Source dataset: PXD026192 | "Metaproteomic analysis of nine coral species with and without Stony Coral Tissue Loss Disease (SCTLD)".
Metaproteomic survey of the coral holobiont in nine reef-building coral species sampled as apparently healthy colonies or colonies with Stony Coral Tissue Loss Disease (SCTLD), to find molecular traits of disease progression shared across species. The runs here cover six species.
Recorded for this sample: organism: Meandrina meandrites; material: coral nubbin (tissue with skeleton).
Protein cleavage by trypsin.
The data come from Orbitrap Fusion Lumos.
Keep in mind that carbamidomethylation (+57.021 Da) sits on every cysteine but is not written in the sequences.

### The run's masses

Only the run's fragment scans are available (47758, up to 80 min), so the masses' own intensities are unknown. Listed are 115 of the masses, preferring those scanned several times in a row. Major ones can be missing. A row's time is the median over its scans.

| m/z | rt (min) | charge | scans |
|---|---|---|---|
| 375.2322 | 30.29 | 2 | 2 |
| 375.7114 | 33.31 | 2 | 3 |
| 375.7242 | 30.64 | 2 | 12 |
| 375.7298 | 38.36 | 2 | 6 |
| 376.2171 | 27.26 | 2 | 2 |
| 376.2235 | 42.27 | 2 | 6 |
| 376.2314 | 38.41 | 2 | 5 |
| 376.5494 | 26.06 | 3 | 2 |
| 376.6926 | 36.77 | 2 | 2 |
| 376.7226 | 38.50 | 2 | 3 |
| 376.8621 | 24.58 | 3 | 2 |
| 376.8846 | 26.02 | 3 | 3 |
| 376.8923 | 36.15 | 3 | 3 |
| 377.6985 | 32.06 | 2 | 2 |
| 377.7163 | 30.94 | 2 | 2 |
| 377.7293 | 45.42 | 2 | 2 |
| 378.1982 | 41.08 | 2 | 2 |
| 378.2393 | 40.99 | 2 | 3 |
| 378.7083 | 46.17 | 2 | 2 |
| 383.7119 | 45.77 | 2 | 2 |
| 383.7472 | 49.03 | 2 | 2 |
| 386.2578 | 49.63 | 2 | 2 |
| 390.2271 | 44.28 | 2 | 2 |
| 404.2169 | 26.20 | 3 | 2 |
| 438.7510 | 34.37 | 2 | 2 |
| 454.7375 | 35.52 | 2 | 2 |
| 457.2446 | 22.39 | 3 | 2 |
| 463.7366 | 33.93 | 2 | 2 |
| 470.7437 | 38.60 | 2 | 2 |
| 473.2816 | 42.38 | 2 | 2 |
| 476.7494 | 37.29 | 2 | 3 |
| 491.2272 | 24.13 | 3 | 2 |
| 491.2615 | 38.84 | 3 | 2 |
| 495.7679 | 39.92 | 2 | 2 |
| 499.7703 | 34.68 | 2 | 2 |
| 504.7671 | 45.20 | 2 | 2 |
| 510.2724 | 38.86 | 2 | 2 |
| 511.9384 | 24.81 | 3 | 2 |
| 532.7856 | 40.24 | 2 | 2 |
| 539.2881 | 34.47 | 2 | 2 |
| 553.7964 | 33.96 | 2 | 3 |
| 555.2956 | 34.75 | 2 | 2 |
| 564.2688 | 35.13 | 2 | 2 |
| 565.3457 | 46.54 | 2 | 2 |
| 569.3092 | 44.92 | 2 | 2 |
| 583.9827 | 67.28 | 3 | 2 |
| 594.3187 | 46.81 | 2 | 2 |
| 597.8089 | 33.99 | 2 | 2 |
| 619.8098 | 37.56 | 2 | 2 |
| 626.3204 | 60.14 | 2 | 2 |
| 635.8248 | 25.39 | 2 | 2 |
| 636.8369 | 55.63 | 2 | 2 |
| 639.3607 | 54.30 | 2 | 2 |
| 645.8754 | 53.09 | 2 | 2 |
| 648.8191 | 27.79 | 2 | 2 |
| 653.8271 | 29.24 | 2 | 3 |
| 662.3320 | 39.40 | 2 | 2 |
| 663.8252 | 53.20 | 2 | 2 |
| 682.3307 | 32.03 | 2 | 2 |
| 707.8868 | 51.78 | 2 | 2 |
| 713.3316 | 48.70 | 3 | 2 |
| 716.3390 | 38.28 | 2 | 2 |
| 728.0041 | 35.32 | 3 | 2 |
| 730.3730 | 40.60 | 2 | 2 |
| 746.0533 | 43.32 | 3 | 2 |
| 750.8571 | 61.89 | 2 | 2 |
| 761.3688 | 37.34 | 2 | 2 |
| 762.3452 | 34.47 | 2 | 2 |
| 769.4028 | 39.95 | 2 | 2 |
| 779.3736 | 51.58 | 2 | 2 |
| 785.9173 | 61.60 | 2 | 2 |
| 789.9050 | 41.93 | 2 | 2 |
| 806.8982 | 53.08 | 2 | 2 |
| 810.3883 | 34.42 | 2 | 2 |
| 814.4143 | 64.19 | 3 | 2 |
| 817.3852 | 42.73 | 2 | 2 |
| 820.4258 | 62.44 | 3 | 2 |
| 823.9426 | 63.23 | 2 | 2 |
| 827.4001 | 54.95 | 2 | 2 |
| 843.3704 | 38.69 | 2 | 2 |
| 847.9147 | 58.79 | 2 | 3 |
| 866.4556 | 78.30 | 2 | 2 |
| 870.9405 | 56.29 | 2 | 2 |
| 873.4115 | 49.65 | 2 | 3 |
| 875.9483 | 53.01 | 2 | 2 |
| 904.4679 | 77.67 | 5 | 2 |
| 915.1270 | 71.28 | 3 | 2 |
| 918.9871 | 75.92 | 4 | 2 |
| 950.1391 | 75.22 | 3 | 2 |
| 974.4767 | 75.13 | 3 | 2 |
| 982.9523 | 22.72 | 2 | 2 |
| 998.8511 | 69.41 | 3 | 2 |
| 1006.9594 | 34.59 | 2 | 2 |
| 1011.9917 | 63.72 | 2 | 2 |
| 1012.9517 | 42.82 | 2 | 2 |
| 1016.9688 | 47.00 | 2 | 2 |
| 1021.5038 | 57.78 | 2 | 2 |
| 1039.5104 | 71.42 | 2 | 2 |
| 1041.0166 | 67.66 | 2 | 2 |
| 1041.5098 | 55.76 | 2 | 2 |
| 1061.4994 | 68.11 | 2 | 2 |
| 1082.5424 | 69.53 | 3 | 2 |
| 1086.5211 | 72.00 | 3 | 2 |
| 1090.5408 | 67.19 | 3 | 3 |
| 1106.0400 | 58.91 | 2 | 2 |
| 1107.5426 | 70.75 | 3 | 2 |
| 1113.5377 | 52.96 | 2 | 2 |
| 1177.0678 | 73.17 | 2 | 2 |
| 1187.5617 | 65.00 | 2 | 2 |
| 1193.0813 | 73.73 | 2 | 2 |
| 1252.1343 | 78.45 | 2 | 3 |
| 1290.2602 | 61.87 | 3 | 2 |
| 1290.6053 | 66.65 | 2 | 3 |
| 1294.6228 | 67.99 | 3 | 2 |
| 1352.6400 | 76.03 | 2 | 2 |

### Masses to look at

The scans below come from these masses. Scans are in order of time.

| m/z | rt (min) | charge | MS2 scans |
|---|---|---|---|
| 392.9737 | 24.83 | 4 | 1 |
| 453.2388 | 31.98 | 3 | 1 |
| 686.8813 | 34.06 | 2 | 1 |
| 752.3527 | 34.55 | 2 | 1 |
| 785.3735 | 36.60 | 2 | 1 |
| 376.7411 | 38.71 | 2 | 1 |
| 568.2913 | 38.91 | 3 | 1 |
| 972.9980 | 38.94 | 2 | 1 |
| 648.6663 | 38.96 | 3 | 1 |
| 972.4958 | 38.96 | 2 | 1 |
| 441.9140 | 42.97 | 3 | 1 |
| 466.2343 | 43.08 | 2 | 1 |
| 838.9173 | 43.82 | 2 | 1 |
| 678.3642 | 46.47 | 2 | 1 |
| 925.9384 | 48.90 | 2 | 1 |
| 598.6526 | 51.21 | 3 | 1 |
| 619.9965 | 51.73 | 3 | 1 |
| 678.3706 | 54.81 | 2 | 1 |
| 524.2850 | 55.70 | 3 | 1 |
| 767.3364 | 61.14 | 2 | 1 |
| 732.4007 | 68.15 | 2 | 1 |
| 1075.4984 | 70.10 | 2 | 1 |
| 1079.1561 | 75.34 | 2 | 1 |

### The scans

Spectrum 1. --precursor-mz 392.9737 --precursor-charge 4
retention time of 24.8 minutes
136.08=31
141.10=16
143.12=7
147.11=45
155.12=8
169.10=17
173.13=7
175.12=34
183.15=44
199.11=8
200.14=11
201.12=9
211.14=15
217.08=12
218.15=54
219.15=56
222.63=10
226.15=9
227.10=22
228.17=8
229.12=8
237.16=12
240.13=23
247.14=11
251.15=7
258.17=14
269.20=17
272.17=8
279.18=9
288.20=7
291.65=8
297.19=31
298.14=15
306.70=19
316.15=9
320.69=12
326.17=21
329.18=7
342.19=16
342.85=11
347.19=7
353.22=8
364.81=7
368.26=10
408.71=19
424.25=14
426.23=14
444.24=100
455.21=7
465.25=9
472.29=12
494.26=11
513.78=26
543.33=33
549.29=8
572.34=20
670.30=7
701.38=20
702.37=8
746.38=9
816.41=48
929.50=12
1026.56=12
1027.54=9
Possible identities:
  FVKPAPIDEKPEAK (0.99)
Fragment assignments:
internal PA-CO	141.10
y1	147.11
internal PA	169.10
internal PI-CO	183.15
internal PE-CO	199.11
y2-H2O	200.14
y2-NH3	201.12
internal PI	211.14
y2	218.15
a2	219.15
y4++	222.63
internal KP	226.15
internal PE	227.10
internal VK	228.17
internal ID	229.12
b2	247.14
b5++	272.17
internal KPA	297.19
internal PEA	298.14
b6++	320.69
internal PID	326.17
y3-H2O	329.18
y6-H2O++	342.19
y9+++	342.85
y3	347.19
y7++	408.71
y4-H2O	426.23
y4	444.24
y8++	465.25
b4	472.29
internal PAPID	494.26
y9++	513.78
b5	543.33
y10++	549.29
y5	572.34
y6	701.38
y7	816.41
y8	929.50

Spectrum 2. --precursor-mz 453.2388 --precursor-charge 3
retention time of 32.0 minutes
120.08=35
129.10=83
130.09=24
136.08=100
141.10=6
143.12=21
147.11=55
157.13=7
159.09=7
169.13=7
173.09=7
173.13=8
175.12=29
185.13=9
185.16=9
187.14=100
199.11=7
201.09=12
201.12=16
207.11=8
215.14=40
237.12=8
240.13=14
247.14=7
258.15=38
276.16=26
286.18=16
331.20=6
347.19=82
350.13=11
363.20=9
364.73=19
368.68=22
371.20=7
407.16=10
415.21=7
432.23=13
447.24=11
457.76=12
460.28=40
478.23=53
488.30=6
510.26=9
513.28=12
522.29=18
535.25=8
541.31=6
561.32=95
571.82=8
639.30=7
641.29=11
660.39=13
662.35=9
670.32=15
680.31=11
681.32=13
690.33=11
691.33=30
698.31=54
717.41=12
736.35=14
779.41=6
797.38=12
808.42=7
Possible identities:
  KYADYGVTLAEK (0.99)
Fragment assignments:
y1-H2O	129.10
y1-NH3	130.09
Y immonium	136.08
y1	147.11
internal LA-CO	157.13
internal AE-CO	173.09
internal VT-CO	173.13
internal LA	185.13
internal TL-CO	187.14
internal AE	201.09
internal VT	201.12
internal TL	215.14
y2-H2O	258.15
y2	276.16
internal TLA	286.18
y3	347.19
internal YAD	350.13
b3	363.20
internal ADYG	407.16
y8-NH3++	432.23
y4	460.28
b4	478.23
y5	561.32
b5	641.29
y6	660.39
a6	670.32
b6-H2O	680.31
b6	698.31
y7	717.41
b7	797.38

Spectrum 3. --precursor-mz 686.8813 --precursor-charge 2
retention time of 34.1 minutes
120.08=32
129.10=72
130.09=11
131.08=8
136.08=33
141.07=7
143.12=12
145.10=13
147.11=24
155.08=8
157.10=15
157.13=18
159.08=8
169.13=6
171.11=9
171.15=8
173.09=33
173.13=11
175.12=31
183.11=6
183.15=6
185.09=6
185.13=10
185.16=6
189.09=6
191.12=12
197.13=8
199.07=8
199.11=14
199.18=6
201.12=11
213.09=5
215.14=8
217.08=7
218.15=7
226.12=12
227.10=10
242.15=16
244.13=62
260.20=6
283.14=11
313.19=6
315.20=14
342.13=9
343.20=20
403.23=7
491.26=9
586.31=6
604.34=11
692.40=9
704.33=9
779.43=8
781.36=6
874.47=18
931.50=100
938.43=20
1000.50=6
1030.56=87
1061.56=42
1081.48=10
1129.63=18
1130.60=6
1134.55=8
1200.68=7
Possible identities:
  TAAVVGGNVLTSQR (0.99)
Fragment assignments:
internal VG-CO	129.10
internal AV-CO	143.12
a2	145.10
b2-H2O	155.08
internal VG	157.10
internal AV	171.11
b2	173.09
y1	175.12
internal TS	189.09
internal LT-H2O	197.13
internal LT	215.14
b3-H2O	226.12
internal AAV	242.15
b3	244.13
internal VVGG	313.19
a4	315.20
b4	343.20
y4	491.26
y5	604.34
y8	874.47
y9	931.50
y10	1030.56
y11	1129.63

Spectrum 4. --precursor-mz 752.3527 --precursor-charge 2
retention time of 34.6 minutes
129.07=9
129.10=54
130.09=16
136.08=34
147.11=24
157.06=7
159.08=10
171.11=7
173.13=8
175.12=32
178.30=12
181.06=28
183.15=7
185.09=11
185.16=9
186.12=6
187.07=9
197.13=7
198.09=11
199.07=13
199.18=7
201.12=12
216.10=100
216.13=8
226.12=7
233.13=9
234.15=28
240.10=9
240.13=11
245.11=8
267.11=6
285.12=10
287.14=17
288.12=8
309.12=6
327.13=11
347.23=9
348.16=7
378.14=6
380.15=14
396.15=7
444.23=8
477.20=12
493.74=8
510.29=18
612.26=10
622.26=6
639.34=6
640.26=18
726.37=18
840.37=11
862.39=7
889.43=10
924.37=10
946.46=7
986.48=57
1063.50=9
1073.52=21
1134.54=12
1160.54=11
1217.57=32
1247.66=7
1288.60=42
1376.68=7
Possible identities:
  SQAGSSPYSEYISK (0.99)
Fragment assignments:
internal AG	129.07
y1-H2O	129.10
y1-NH3	130.09
Y immonium	136.08
y1	147.11
internal IS-CO	173.13
internal SP	185.09
b2-H2O	198.09
b2-NH3	199.07
internal IS	201.12
b2	216.10
y2-H2O	216.13
y2	234.15
b3	287.14
b4-NH3	327.13
y3	347.23
internal SPY	348.16
internal YSE	380.15
internal PYSE	477.20
y8++	493.74
y4	510.29
y5	639.34
internal PYSEY	640.26
y6	726.37
y7	889.43
y8	986.48
y9	1073.52
y10	1160.54
y11	1217.57
y12	1288.60

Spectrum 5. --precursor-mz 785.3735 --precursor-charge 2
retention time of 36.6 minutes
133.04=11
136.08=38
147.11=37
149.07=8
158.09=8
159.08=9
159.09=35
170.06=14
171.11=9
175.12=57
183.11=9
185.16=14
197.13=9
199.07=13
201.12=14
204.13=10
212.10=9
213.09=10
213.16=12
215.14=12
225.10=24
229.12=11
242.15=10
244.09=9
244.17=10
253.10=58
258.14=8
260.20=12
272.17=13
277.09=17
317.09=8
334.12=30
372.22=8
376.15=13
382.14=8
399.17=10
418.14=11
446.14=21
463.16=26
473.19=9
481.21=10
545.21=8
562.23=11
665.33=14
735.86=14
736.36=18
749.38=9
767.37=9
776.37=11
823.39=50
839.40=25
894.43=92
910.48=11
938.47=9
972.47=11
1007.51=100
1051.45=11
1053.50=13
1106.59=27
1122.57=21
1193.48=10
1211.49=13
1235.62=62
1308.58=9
Possible identities:
  WM(ox)EVITGATQSSSR as its M+1 isotope (0.99)
Fragment assignments:
y1-NH3	158.09
W immonium	159.09
y1	175.12
internal VI-CO	185.16
internal IT-H2O	197.13
internal EV-CO	201.12
internal VI	213.16
internal IT	215.14
internal EV	229.12
internal M(ox)E	277.09
b2	334.12
internal M(ox)EV	376.15
b3-CH4SO	399.17
b3	463.16
b4	562.23
y7	736.36
y9	894.43
y10	1007.51
y11	1106.59
y12	1235.62

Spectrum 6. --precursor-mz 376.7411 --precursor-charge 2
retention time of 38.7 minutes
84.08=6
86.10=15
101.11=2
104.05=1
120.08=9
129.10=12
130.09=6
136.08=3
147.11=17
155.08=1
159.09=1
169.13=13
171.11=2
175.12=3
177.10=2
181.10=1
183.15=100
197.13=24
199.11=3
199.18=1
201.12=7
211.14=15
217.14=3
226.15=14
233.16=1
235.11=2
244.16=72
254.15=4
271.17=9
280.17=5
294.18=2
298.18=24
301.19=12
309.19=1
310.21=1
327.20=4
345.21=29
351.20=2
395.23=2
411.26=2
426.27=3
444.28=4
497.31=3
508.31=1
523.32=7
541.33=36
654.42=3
Possible identities:
  IPPVTPK as its M+1 isotope (0.95)
Fragment assignments:
K-NH3 immonium	84.08
L/I immonium	86.10
K immonium	101.11
y1-H2O	129.10
y1-NH3	130.09
y1	147.11
internal PV-CO	169.13
internal TP-CO	171.11
internal TP-H2O	181.10
a2	183.15
internal PV	197.13
internal TP	199.11
internal VT	201.12
b2	211.14
y2-H2O	226.15
y2	244.16
y5++	271.17
internal PVT-H2O	280.17
internal PPV	294.18
internal PVT	298.18
y3-H2O	327.20
y3	345.21
internal PPVT	395.23
y4-H2O	426.27
y4	444.28
b5	508.31
y5-H2O	523.32
y5	541.33

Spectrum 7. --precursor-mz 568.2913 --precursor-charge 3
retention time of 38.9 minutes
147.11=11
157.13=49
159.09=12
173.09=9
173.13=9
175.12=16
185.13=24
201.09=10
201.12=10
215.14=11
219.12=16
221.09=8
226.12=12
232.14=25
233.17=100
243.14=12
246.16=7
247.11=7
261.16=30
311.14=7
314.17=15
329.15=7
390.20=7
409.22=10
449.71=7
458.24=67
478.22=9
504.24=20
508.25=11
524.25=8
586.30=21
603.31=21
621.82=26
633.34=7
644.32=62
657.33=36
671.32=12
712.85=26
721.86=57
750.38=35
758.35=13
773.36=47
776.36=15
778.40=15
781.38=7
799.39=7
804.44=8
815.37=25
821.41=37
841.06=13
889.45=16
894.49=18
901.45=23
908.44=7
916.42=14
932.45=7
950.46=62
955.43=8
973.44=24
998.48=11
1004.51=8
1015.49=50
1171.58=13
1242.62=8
Possible identities:
  FLEAAGVNKEWPEGR (0.99)
Fragment assignments:
W immonium	159.09
internal EA-CO	173.09
y1	175.12
internal EA	201.09
y2	232.14
a2	233.17
b2	261.16
internal LEA	314.17
internal EAAG	329.15
b3	390.20
y4	458.24
y8++	508.25
y10++	586.30
y11++	621.82
y5	644.32
y12++	657.33
y13-H2O++	712.85
y13++	721.86
y6	773.36
y14++	778.40
y7	901.45
y8-NH3	998.48
y8	1015.49
y10	1171.58
y11	1242.62

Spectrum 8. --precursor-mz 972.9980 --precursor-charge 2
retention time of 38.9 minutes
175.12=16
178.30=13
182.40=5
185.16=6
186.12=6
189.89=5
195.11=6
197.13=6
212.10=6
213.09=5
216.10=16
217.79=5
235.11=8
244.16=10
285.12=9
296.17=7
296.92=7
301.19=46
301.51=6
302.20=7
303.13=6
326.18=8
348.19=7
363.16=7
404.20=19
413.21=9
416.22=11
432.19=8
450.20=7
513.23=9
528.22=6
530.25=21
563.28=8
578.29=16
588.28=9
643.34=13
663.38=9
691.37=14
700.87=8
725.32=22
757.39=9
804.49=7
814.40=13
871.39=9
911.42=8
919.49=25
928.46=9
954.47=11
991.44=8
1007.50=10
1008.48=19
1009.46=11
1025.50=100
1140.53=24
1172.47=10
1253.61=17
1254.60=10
Possible identities:
  KTQSFVLDPNGNLNDGPK as its M+1 isotope (0.99)
Fragment assignments:
internal PN	212.10
internal DP	213.09
internal QS	216.10
internal SF	235.11
y2	244.16
y3	301.19
internal QSF	363.16
y4	416.22
y5-NH3	513.23
y5	530.25
y6	643.34
a6	663.38
b6	691.37
y7	757.39
y8	814.40
y9-NH3	911.42
b8	919.49
y9	928.46
y10-H2O	1007.50
y10-NH3	1008.48
y10	1025.50
y11	1140.53
y12	1253.61

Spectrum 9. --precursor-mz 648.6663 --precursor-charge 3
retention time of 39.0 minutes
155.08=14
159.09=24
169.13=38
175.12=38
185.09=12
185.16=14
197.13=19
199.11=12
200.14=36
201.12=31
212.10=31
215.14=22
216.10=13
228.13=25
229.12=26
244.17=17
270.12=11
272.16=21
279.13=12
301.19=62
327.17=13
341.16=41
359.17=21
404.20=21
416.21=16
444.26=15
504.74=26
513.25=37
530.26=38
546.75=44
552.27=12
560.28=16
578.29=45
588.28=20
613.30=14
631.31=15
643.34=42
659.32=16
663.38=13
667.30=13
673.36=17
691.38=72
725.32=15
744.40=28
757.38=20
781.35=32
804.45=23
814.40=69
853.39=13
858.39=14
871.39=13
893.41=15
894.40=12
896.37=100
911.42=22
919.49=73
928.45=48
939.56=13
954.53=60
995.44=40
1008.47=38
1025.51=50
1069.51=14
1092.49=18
Possible identities:
  KTQSFVLDPNGNLNDGPK (0.99)
Fragment assignments:
y2	244.17
y3	301.19
y4	416.21
y10-NH3++	504.74
y10++	513.25
y5	530.26
y6	643.34
a6	663.38
b6-H2O	673.36
b6	691.38
y7	757.38
b7	804.45
y8	814.40
y9-NH3	911.42
b8	919.49
y9	928.45
y10-NH3	1008.47
y10	1025.51

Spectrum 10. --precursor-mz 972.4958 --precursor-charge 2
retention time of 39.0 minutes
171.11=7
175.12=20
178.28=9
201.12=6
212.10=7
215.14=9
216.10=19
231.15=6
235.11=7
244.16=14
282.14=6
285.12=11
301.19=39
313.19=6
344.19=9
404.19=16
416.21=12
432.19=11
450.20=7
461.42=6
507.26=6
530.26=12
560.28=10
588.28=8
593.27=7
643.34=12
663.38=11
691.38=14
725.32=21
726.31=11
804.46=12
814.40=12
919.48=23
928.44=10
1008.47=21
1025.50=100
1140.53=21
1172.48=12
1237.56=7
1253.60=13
The same neutral mass as scan 9, in a different charge state and at about the same time. The peaks in common include scan 9's y2, y3, y4, y5, y6, y8, y9 and y10.
Possible identities:
  KTQSFVLDPNGNLNDGPK (0.99)
Fragment assignments:
internal PN	212.10
internal QS	216.10
internal SF	235.11
y2	244.16
y3	301.19
y4	416.21
y5	530.26
y6	643.34
a6	663.38
b6	691.38
b7	804.46
y8	814.40
b8	919.48
y9	928.44
y10-NH3	1008.47
y10	1025.50
y11	1140.53
y12	1253.60

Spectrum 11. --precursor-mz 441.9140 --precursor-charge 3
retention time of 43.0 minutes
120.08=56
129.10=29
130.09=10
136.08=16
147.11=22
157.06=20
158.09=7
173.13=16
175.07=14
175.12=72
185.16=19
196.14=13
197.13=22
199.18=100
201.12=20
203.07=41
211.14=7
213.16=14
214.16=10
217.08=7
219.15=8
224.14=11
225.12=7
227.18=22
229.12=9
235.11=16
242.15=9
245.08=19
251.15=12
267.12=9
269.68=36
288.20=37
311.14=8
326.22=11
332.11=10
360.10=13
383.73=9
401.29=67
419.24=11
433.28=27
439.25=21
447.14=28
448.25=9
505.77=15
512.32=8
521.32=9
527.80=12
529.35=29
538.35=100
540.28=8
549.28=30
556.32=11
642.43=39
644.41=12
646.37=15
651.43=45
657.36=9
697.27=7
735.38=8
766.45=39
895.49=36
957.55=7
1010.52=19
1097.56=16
Possible identities: unknown

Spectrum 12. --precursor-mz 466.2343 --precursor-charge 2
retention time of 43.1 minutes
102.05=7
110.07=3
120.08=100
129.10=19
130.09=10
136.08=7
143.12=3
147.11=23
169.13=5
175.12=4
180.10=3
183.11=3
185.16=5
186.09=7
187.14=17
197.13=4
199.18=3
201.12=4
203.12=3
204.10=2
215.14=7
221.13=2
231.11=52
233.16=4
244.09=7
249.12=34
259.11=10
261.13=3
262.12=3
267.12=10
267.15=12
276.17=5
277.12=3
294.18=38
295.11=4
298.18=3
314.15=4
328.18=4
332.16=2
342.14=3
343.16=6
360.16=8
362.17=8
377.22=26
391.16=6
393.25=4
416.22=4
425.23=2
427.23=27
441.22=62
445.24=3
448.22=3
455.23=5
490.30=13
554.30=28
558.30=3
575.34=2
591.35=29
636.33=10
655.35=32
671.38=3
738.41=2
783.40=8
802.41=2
Possible identities:
  EFTIM(ox)FK (0.99)
Fragment assignments:
a1	102.05
F immonium	120.08
y1-H2O	129.10
y1-NH3	130.09
y1	147.11
internal TI-CO	187.14
internal TI-H2O	197.13
internal TI	215.14
a2	249.12
b2-H2O	259.11
internal IM(ox)	261.13
internal M(ox)F-CO	267.12
y2-H2O	276.17
b2	277.12
y2	294.18
internal M(ox)F	295.11
y5++	328.18
b3-H2O	360.16
internal TIM(ox)	362.17
y3-CH4SO	377.22
y3	441.22
y4-CH4SO	490.30
y4	554.30
y5-CH4SO	591.35
y5	655.35
y6-CH4SO	738.41
y6	802.41

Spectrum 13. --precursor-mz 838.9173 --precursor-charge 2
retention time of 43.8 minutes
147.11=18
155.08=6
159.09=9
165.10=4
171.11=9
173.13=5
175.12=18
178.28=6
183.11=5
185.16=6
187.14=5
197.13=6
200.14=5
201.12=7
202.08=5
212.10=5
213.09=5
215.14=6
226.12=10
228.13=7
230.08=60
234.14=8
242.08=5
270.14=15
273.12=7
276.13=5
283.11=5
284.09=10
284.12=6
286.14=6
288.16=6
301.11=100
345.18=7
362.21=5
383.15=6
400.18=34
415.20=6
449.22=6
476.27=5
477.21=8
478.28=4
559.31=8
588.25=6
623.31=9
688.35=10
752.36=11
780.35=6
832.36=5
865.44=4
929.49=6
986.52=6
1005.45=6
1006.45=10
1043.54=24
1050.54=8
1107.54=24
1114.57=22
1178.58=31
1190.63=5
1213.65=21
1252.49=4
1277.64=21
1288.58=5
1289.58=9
Possible identities:
  NDAVVAGGGAIEM(ox)ELSK (0.90)
Fragment assignments:
y1	147.11
internal AV	171.11
internal LS-CO	173.13
internal LS-H2O	183.11
internal LS	201.12
a2	202.08
internal VAG	228.13
b2	230.08
y2	234.14
a3	273.12
b3-H2O	283.11
b3-NH3	284.09
internal DAV	286.14
b3	301.11
b4-NH3	383.15
b4	400.18
y4	476.27
y5-CH4SO	559.31
y5	623.31
y6-CH4SO	688.35
y6	752.36
y7	865.44
y9-CH4SO	929.49
y10-CH4SO	986.52
y11-CH4SO	1043.54
y11	1107.54
y12-CH4SO	1114.57
y12	1178.58
y13-CH4SO	1213.65
y13	1277.64

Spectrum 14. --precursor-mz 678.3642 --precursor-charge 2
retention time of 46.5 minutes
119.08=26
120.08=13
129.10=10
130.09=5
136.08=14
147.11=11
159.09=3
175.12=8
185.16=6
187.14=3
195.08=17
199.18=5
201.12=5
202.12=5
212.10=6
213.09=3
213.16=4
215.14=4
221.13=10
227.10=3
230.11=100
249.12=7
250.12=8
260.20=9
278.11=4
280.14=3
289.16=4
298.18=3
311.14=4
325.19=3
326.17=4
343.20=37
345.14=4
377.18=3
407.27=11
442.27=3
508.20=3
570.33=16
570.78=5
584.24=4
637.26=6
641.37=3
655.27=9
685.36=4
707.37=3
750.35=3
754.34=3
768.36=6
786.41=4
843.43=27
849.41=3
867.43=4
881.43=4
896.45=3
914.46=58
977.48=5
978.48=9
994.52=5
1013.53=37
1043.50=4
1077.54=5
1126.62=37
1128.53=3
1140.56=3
Possible identities:
  QLSLQN(deam)TYFLK (0.95)
Fragment assignments:
F immonium	120.08
y1-H2O	129.10
y1-NH3	130.09
Y immonium	136.08
y1	147.11
y2	260.20
internal QN(deam)T	345.14
y3	407.27
b4	442.27
internal QN(deam)TY	508.20
b5	570.33
b6	685.36
b7	786.41
y7-H2O	896.45
y7	914.46

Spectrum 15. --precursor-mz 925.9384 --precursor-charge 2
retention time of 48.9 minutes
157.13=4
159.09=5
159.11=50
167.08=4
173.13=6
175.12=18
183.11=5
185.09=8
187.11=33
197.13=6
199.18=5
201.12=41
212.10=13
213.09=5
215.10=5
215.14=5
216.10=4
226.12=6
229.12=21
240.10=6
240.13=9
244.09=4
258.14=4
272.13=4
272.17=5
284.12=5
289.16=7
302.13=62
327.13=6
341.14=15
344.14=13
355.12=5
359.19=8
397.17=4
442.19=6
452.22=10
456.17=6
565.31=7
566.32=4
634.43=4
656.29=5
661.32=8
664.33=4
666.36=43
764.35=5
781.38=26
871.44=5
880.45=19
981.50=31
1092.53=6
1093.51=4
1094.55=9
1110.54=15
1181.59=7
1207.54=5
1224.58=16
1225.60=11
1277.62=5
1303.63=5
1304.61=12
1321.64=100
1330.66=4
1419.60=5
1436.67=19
Possible identities: no reliable match

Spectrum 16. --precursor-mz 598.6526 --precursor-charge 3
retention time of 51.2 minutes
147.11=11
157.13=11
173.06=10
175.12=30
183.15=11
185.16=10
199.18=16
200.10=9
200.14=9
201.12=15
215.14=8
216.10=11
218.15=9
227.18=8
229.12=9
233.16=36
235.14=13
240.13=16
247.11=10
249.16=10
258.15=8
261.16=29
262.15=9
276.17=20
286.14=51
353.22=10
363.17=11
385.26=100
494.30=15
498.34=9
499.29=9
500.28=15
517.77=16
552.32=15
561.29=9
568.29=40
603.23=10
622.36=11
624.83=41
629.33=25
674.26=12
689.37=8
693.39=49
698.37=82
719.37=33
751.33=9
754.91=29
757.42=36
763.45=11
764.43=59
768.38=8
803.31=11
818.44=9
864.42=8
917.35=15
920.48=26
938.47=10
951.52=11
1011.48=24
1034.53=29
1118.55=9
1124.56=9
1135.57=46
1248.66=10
Possible identities:
  GDLLFLTNYKEEPVR (0.99)
Fragment assignments:
b2	173.06
y1	175.12
internal LL-CO	199.18
internal DL-CO	201.12
internal LT	215.14
internal TN	216.10
internal LL	227.18
internal DL	229.12
internal LF-CO	233.16
a3	258.15
internal LF	261.16
b3	286.14
y4	500.28
y8++	517.77
y9++	568.29
y10++	624.83
y5	629.33
y11++	698.37
y12++	754.91
y6	757.42
y7	920.48
y8	1034.53
y9-NH3	1118.55
y9	1135.57
y10	1248.66

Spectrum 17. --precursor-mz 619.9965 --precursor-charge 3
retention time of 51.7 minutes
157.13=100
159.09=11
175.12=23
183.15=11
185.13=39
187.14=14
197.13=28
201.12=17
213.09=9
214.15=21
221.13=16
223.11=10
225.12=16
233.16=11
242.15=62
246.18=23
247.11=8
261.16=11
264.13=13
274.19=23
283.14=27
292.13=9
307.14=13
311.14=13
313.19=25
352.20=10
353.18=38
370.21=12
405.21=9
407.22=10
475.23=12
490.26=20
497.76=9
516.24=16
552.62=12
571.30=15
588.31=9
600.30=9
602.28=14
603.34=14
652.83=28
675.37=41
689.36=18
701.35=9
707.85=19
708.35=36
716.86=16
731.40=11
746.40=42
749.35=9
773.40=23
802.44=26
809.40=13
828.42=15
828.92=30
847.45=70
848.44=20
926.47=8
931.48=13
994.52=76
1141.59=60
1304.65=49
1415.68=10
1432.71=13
Possible identities:
  ALQLQYFFTAGKDEVK (0.99)
Fragment assignments:
a2	157.13
b2	185.13
internal LQ-CO	214.15
internal LQ	242.15
y2	246.18
internal QY-CO	264.13
internal YF-CO	283.14
internal QY	292.13
internal YF	311.14
b3	313.19
internal QLQ	370.21
internal LQY	405.21
y9++	497.76
y10++	571.30
y11++	652.83
y6	675.37
y12-H2O++	707.85
y12-NH3++	708.35
y12++	716.86
y7	746.40
y13++	773.40
y14-H2O++	828.42
y14-NH3++	828.92
y8	847.45
y9	994.52
y10	1141.59
y11	1304.65
y12-NH3	1415.68
y12	1432.71

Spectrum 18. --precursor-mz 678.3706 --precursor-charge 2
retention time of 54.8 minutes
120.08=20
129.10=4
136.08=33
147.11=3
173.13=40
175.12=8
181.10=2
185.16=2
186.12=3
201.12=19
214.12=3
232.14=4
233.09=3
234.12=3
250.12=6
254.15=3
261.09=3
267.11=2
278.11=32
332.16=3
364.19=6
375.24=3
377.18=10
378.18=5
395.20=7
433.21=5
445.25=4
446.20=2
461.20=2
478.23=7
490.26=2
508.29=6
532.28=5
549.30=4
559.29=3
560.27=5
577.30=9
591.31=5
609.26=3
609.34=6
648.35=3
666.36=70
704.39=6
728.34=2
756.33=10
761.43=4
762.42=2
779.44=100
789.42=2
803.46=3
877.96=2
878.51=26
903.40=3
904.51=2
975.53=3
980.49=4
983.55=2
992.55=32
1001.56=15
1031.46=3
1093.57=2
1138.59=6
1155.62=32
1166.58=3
Possible identities:
  SIYNVIGTIYGR (0.99)
Fragment assignments:
Y immonium	136.08
a2	173.13
y1	175.12
internal NV-CO	186.12
b2	201.12
internal NV	214.12
y2	232.14
internal YN-CO	250.12
internal YN	278.11
b3	364.19
internal YNV	377.18
y3-NH3	378.18
y3	395.20
b4-NH3	461.20
b4	478.23
internal IYNV	490.26
y4	508.29
a5	549.30
b5-H2O	559.29
b5-NH3	560.27
b5	577.30
y5	609.34
y6-H2O	648.35
y6	666.36
y7-H2O	761.43
y7-NH3	762.42
y7	779.44
y8	878.51
y9-NH3	975.53
y9	992.55
y10-NH3	1138.59
y10	1155.62

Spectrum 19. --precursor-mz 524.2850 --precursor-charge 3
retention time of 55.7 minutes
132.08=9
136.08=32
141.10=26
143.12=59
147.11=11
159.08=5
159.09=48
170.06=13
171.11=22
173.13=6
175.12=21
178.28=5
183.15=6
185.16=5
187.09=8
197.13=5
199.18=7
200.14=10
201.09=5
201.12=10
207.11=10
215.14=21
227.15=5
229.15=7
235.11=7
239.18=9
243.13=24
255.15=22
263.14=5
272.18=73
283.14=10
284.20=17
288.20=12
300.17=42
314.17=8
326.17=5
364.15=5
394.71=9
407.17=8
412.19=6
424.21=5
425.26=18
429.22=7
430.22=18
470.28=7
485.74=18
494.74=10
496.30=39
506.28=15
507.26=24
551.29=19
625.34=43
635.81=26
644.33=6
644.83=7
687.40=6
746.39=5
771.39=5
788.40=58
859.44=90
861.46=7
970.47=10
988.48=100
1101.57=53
Possible identities:
  GLIWLEAYEAHLR (0.99)
Fragment assignments:
Y immonium	136.08
a2	143.12
W immonium	159.09
b2	171.11
y1	175.12
internal EA	201.09
internal AY-CO	207.11
internal LE-CO	215.14
internal AY	235.11
internal LE	243.13
internal IW-CO	272.18
b3	284.20
y2	288.20
internal IW	300.17
internal LEA	314.17
internal EAY	364.15
y6++	394.71
y3	425.26
internal WLE	429.22
y7++	430.22
b4	470.28
y8-H2O++	485.74
y8++	494.74
y4	496.30
y9++	551.29
y5	625.34
y10-NH3++	635.81
y10++	644.33
y10++ isotope	644.83
y6	788.40
y7	859.44
y8-H2O	970.47
y8	988.48
y9	1101.57

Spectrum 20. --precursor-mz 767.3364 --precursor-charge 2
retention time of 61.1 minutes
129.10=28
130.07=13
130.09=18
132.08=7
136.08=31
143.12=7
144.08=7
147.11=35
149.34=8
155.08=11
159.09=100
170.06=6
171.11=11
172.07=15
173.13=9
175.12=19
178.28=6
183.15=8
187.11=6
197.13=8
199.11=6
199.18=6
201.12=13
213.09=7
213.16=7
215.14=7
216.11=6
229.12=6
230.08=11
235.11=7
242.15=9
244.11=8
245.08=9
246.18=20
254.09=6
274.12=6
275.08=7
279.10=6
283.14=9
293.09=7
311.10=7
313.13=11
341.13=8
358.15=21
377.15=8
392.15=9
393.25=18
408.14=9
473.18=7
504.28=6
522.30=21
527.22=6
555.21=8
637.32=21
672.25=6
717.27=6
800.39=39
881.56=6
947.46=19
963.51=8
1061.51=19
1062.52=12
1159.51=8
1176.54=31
Possible identities:
  NGWDNFYDEFVK (0.99)
Fragment assignments:
y1-H2O	129.10
y1-NH3	130.09
Y immonium	136.08
a2	144.08
y1	147.11
W immonium	159.09
b2	172.07
internal DN	230.08
internal DE	245.08
y2	246.18
internal YD	279.10
b3-NH3	341.13
b3	358.15
internal DNF	377.15
internal DEF	392.15
y3	393.25
internal YDE	408.14
b4	473.18
y4-H2O	504.28
y4	522.30
internal FYDE	555.21
y5	637.32
b6-NH3	717.27
y6	800.39
y7	947.46
y8	1061.51
y9-NH3	1159.51
y9	1176.54

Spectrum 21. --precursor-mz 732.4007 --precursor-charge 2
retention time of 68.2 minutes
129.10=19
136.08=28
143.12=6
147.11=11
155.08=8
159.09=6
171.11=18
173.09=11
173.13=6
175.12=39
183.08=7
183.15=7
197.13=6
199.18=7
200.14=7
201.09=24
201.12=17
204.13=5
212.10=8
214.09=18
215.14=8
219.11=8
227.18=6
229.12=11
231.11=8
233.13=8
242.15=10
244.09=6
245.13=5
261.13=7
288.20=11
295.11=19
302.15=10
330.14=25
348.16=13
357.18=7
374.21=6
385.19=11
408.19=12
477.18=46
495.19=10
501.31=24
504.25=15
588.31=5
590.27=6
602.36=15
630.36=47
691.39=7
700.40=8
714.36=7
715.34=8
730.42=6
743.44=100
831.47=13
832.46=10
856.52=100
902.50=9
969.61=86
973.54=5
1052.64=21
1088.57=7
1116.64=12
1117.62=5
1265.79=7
Possible identities:
  EAFM(ox)ILLENVLR (0.99)
Fragment assignments:
a2	173.09
y1	175.12
b2-H2O	183.08
internal IL-CO	199.18
b2	201.09
internal AF	219.11
internal IL	227.18
internal M(ox)I-CO	233.13
internal EN	244.09
internal M(ox)I	261.13
y2	288.20
internal FM(ox)	295.11
b3-H2O	330.14
b3	348.16
internal LEN	357.18
internal M(ox)IL	374.21
internal FM(ox)I	408.19
b4-H2O	477.18
b4	495.19
y4	501.31
b5-H2O	590.27
y5	630.36
p-CH4SO++	700.40
y6	743.44
y7	856.52
y8	969.61
y9-CH4SO	1052.64
y9	1116.64

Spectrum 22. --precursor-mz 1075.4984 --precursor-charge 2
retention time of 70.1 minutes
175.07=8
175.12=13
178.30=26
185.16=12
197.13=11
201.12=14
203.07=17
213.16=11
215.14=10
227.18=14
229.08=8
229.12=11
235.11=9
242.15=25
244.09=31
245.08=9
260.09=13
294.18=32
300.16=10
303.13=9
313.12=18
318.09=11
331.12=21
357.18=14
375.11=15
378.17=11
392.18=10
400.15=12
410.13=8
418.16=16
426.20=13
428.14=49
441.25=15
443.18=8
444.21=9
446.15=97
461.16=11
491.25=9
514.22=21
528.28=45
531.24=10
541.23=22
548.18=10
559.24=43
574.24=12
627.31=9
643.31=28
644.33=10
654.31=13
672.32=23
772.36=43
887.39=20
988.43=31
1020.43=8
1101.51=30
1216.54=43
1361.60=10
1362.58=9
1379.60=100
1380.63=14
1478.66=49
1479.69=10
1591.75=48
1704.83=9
Possible identities:
  DSN(deam)GAILVYDITDEDSFFK (0.99)
Fragment assignments:
a2	175.07
internal LV-CO	185.16
internal IT-H2O	197.13
internal DI-CO	201.12
b2	203.07
internal LV	213.16
internal IT	215.14
internal IL	227.18
internal DI	229.12
internal SF	235.11
internal GAI	242.15
internal N(deam)GA	244.09
internal DE	245.08
internal SN(deam)G	260.09
y2	294.18
b3	318.09
internal SN(deam)GA	331.12
internal N(deam)GAI	357.18
b4	375.11
internal VYD	378.17
internal YDI	392.18
a5	418.16
b5-H2O	428.14
y3	441.25
b5	446.15
internal LVYD	491.25
y4	528.28
a6	531.24
b6-H2O	541.23
b6	559.24
y5	643.31
a7	644.33
b7-H2O	654.31
b7	672.32
y6	772.36
y8	988.43
y9	1101.51
y10	1216.54
b13-NH3	1361.60
y11-NH3	1362.58
y11	1379.60
y12	1478.66
y13	1591.75
y14	1704.83

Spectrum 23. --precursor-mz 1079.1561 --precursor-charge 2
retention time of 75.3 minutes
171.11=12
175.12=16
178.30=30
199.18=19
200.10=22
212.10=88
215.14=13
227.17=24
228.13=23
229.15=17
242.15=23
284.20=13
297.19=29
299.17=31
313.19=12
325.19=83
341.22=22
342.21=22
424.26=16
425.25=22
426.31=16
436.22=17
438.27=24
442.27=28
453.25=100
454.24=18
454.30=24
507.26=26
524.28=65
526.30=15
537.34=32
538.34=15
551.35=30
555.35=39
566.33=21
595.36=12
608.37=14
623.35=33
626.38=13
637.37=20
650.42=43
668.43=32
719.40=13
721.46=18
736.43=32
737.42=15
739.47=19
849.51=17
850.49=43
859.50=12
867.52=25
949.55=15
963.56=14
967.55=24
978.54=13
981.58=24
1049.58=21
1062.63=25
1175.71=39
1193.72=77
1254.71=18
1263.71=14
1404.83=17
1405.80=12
Possible identities:
  LLAGVTIAQGGVLPNIQAVLLP (0.90)
Fragment assignments:
a2	199.18
b2	227.17
internal AGV	228.13
y2	229.15
internal LAG	242.15
internal AVL	284.20
internal QAV	299.17
internal IAQ	313.19
internal LPN	325.19
internal LAGV	341.22
internal VLPN	424.26
a5	426.31
internal LPNI	438.27
internal PNIQ	453.25
b5	454.30
internal PNIQA	524.28
b6-H2O	537.34
b6	555.35
internal PNIQAV	623.35
b7-H2O	650.42
b7	668.43
b8-H2O	721.46
b8	739.47
b9-H2O	849.51
b9-NH3	850.49
b9	867.52
b11-H2O	963.56
b11	981.58
b12-H2O	1062.63
b13-H2O	1175.71
b13	1193.72
b15	1404.83

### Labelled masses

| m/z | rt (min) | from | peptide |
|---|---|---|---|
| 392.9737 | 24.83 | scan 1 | FVKPAPIDEKPEAK |
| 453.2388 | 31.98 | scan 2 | KYADYGVTLAEK |
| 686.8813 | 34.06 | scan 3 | TAAVVGGNVLTSQR |
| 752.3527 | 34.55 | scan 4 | SQAGSSPYSEYISK |
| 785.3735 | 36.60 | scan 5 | WM(ox)EVITGATQSSSR as its M+1 isotope |
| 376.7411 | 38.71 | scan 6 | IPPVTPK as its M+1 isotope |
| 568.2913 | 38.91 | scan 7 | FLEAAGVNKEWPEGR |
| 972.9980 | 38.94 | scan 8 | KTQSFVLDPNGNLNDGPK as its M+1 isotope |
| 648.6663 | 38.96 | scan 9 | KTQSFVLDPNGNLNDGPK |
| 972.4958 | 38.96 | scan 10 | KTQSFVLDPNGNLNDGPK |
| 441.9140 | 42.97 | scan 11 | not assigned |
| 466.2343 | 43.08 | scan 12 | EFTIM(ox)FK |
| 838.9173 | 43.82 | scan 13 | NDAVVAGGGAIEM(ox)ELSK |
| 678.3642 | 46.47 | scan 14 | QLSLQN(deam)TYFLK |
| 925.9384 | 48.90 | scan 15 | not assigned |
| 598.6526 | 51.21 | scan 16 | GDLLFLTNYKEEPVR |
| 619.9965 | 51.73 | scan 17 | ALQLQYFFTAGKDEVK |
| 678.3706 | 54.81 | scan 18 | SIYNVIGTIYGR |
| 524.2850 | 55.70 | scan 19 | GLIWLEAYEAHLR |
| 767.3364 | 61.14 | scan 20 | NGWDNFYDEFVK |
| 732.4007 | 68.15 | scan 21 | EAFM(ox)ILLENVLR |
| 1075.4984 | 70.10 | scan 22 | DSN(deam)GAILVYDITDEDSFFK |
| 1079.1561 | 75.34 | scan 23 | LLAGVTIAQGGVLPNIQAVLLP |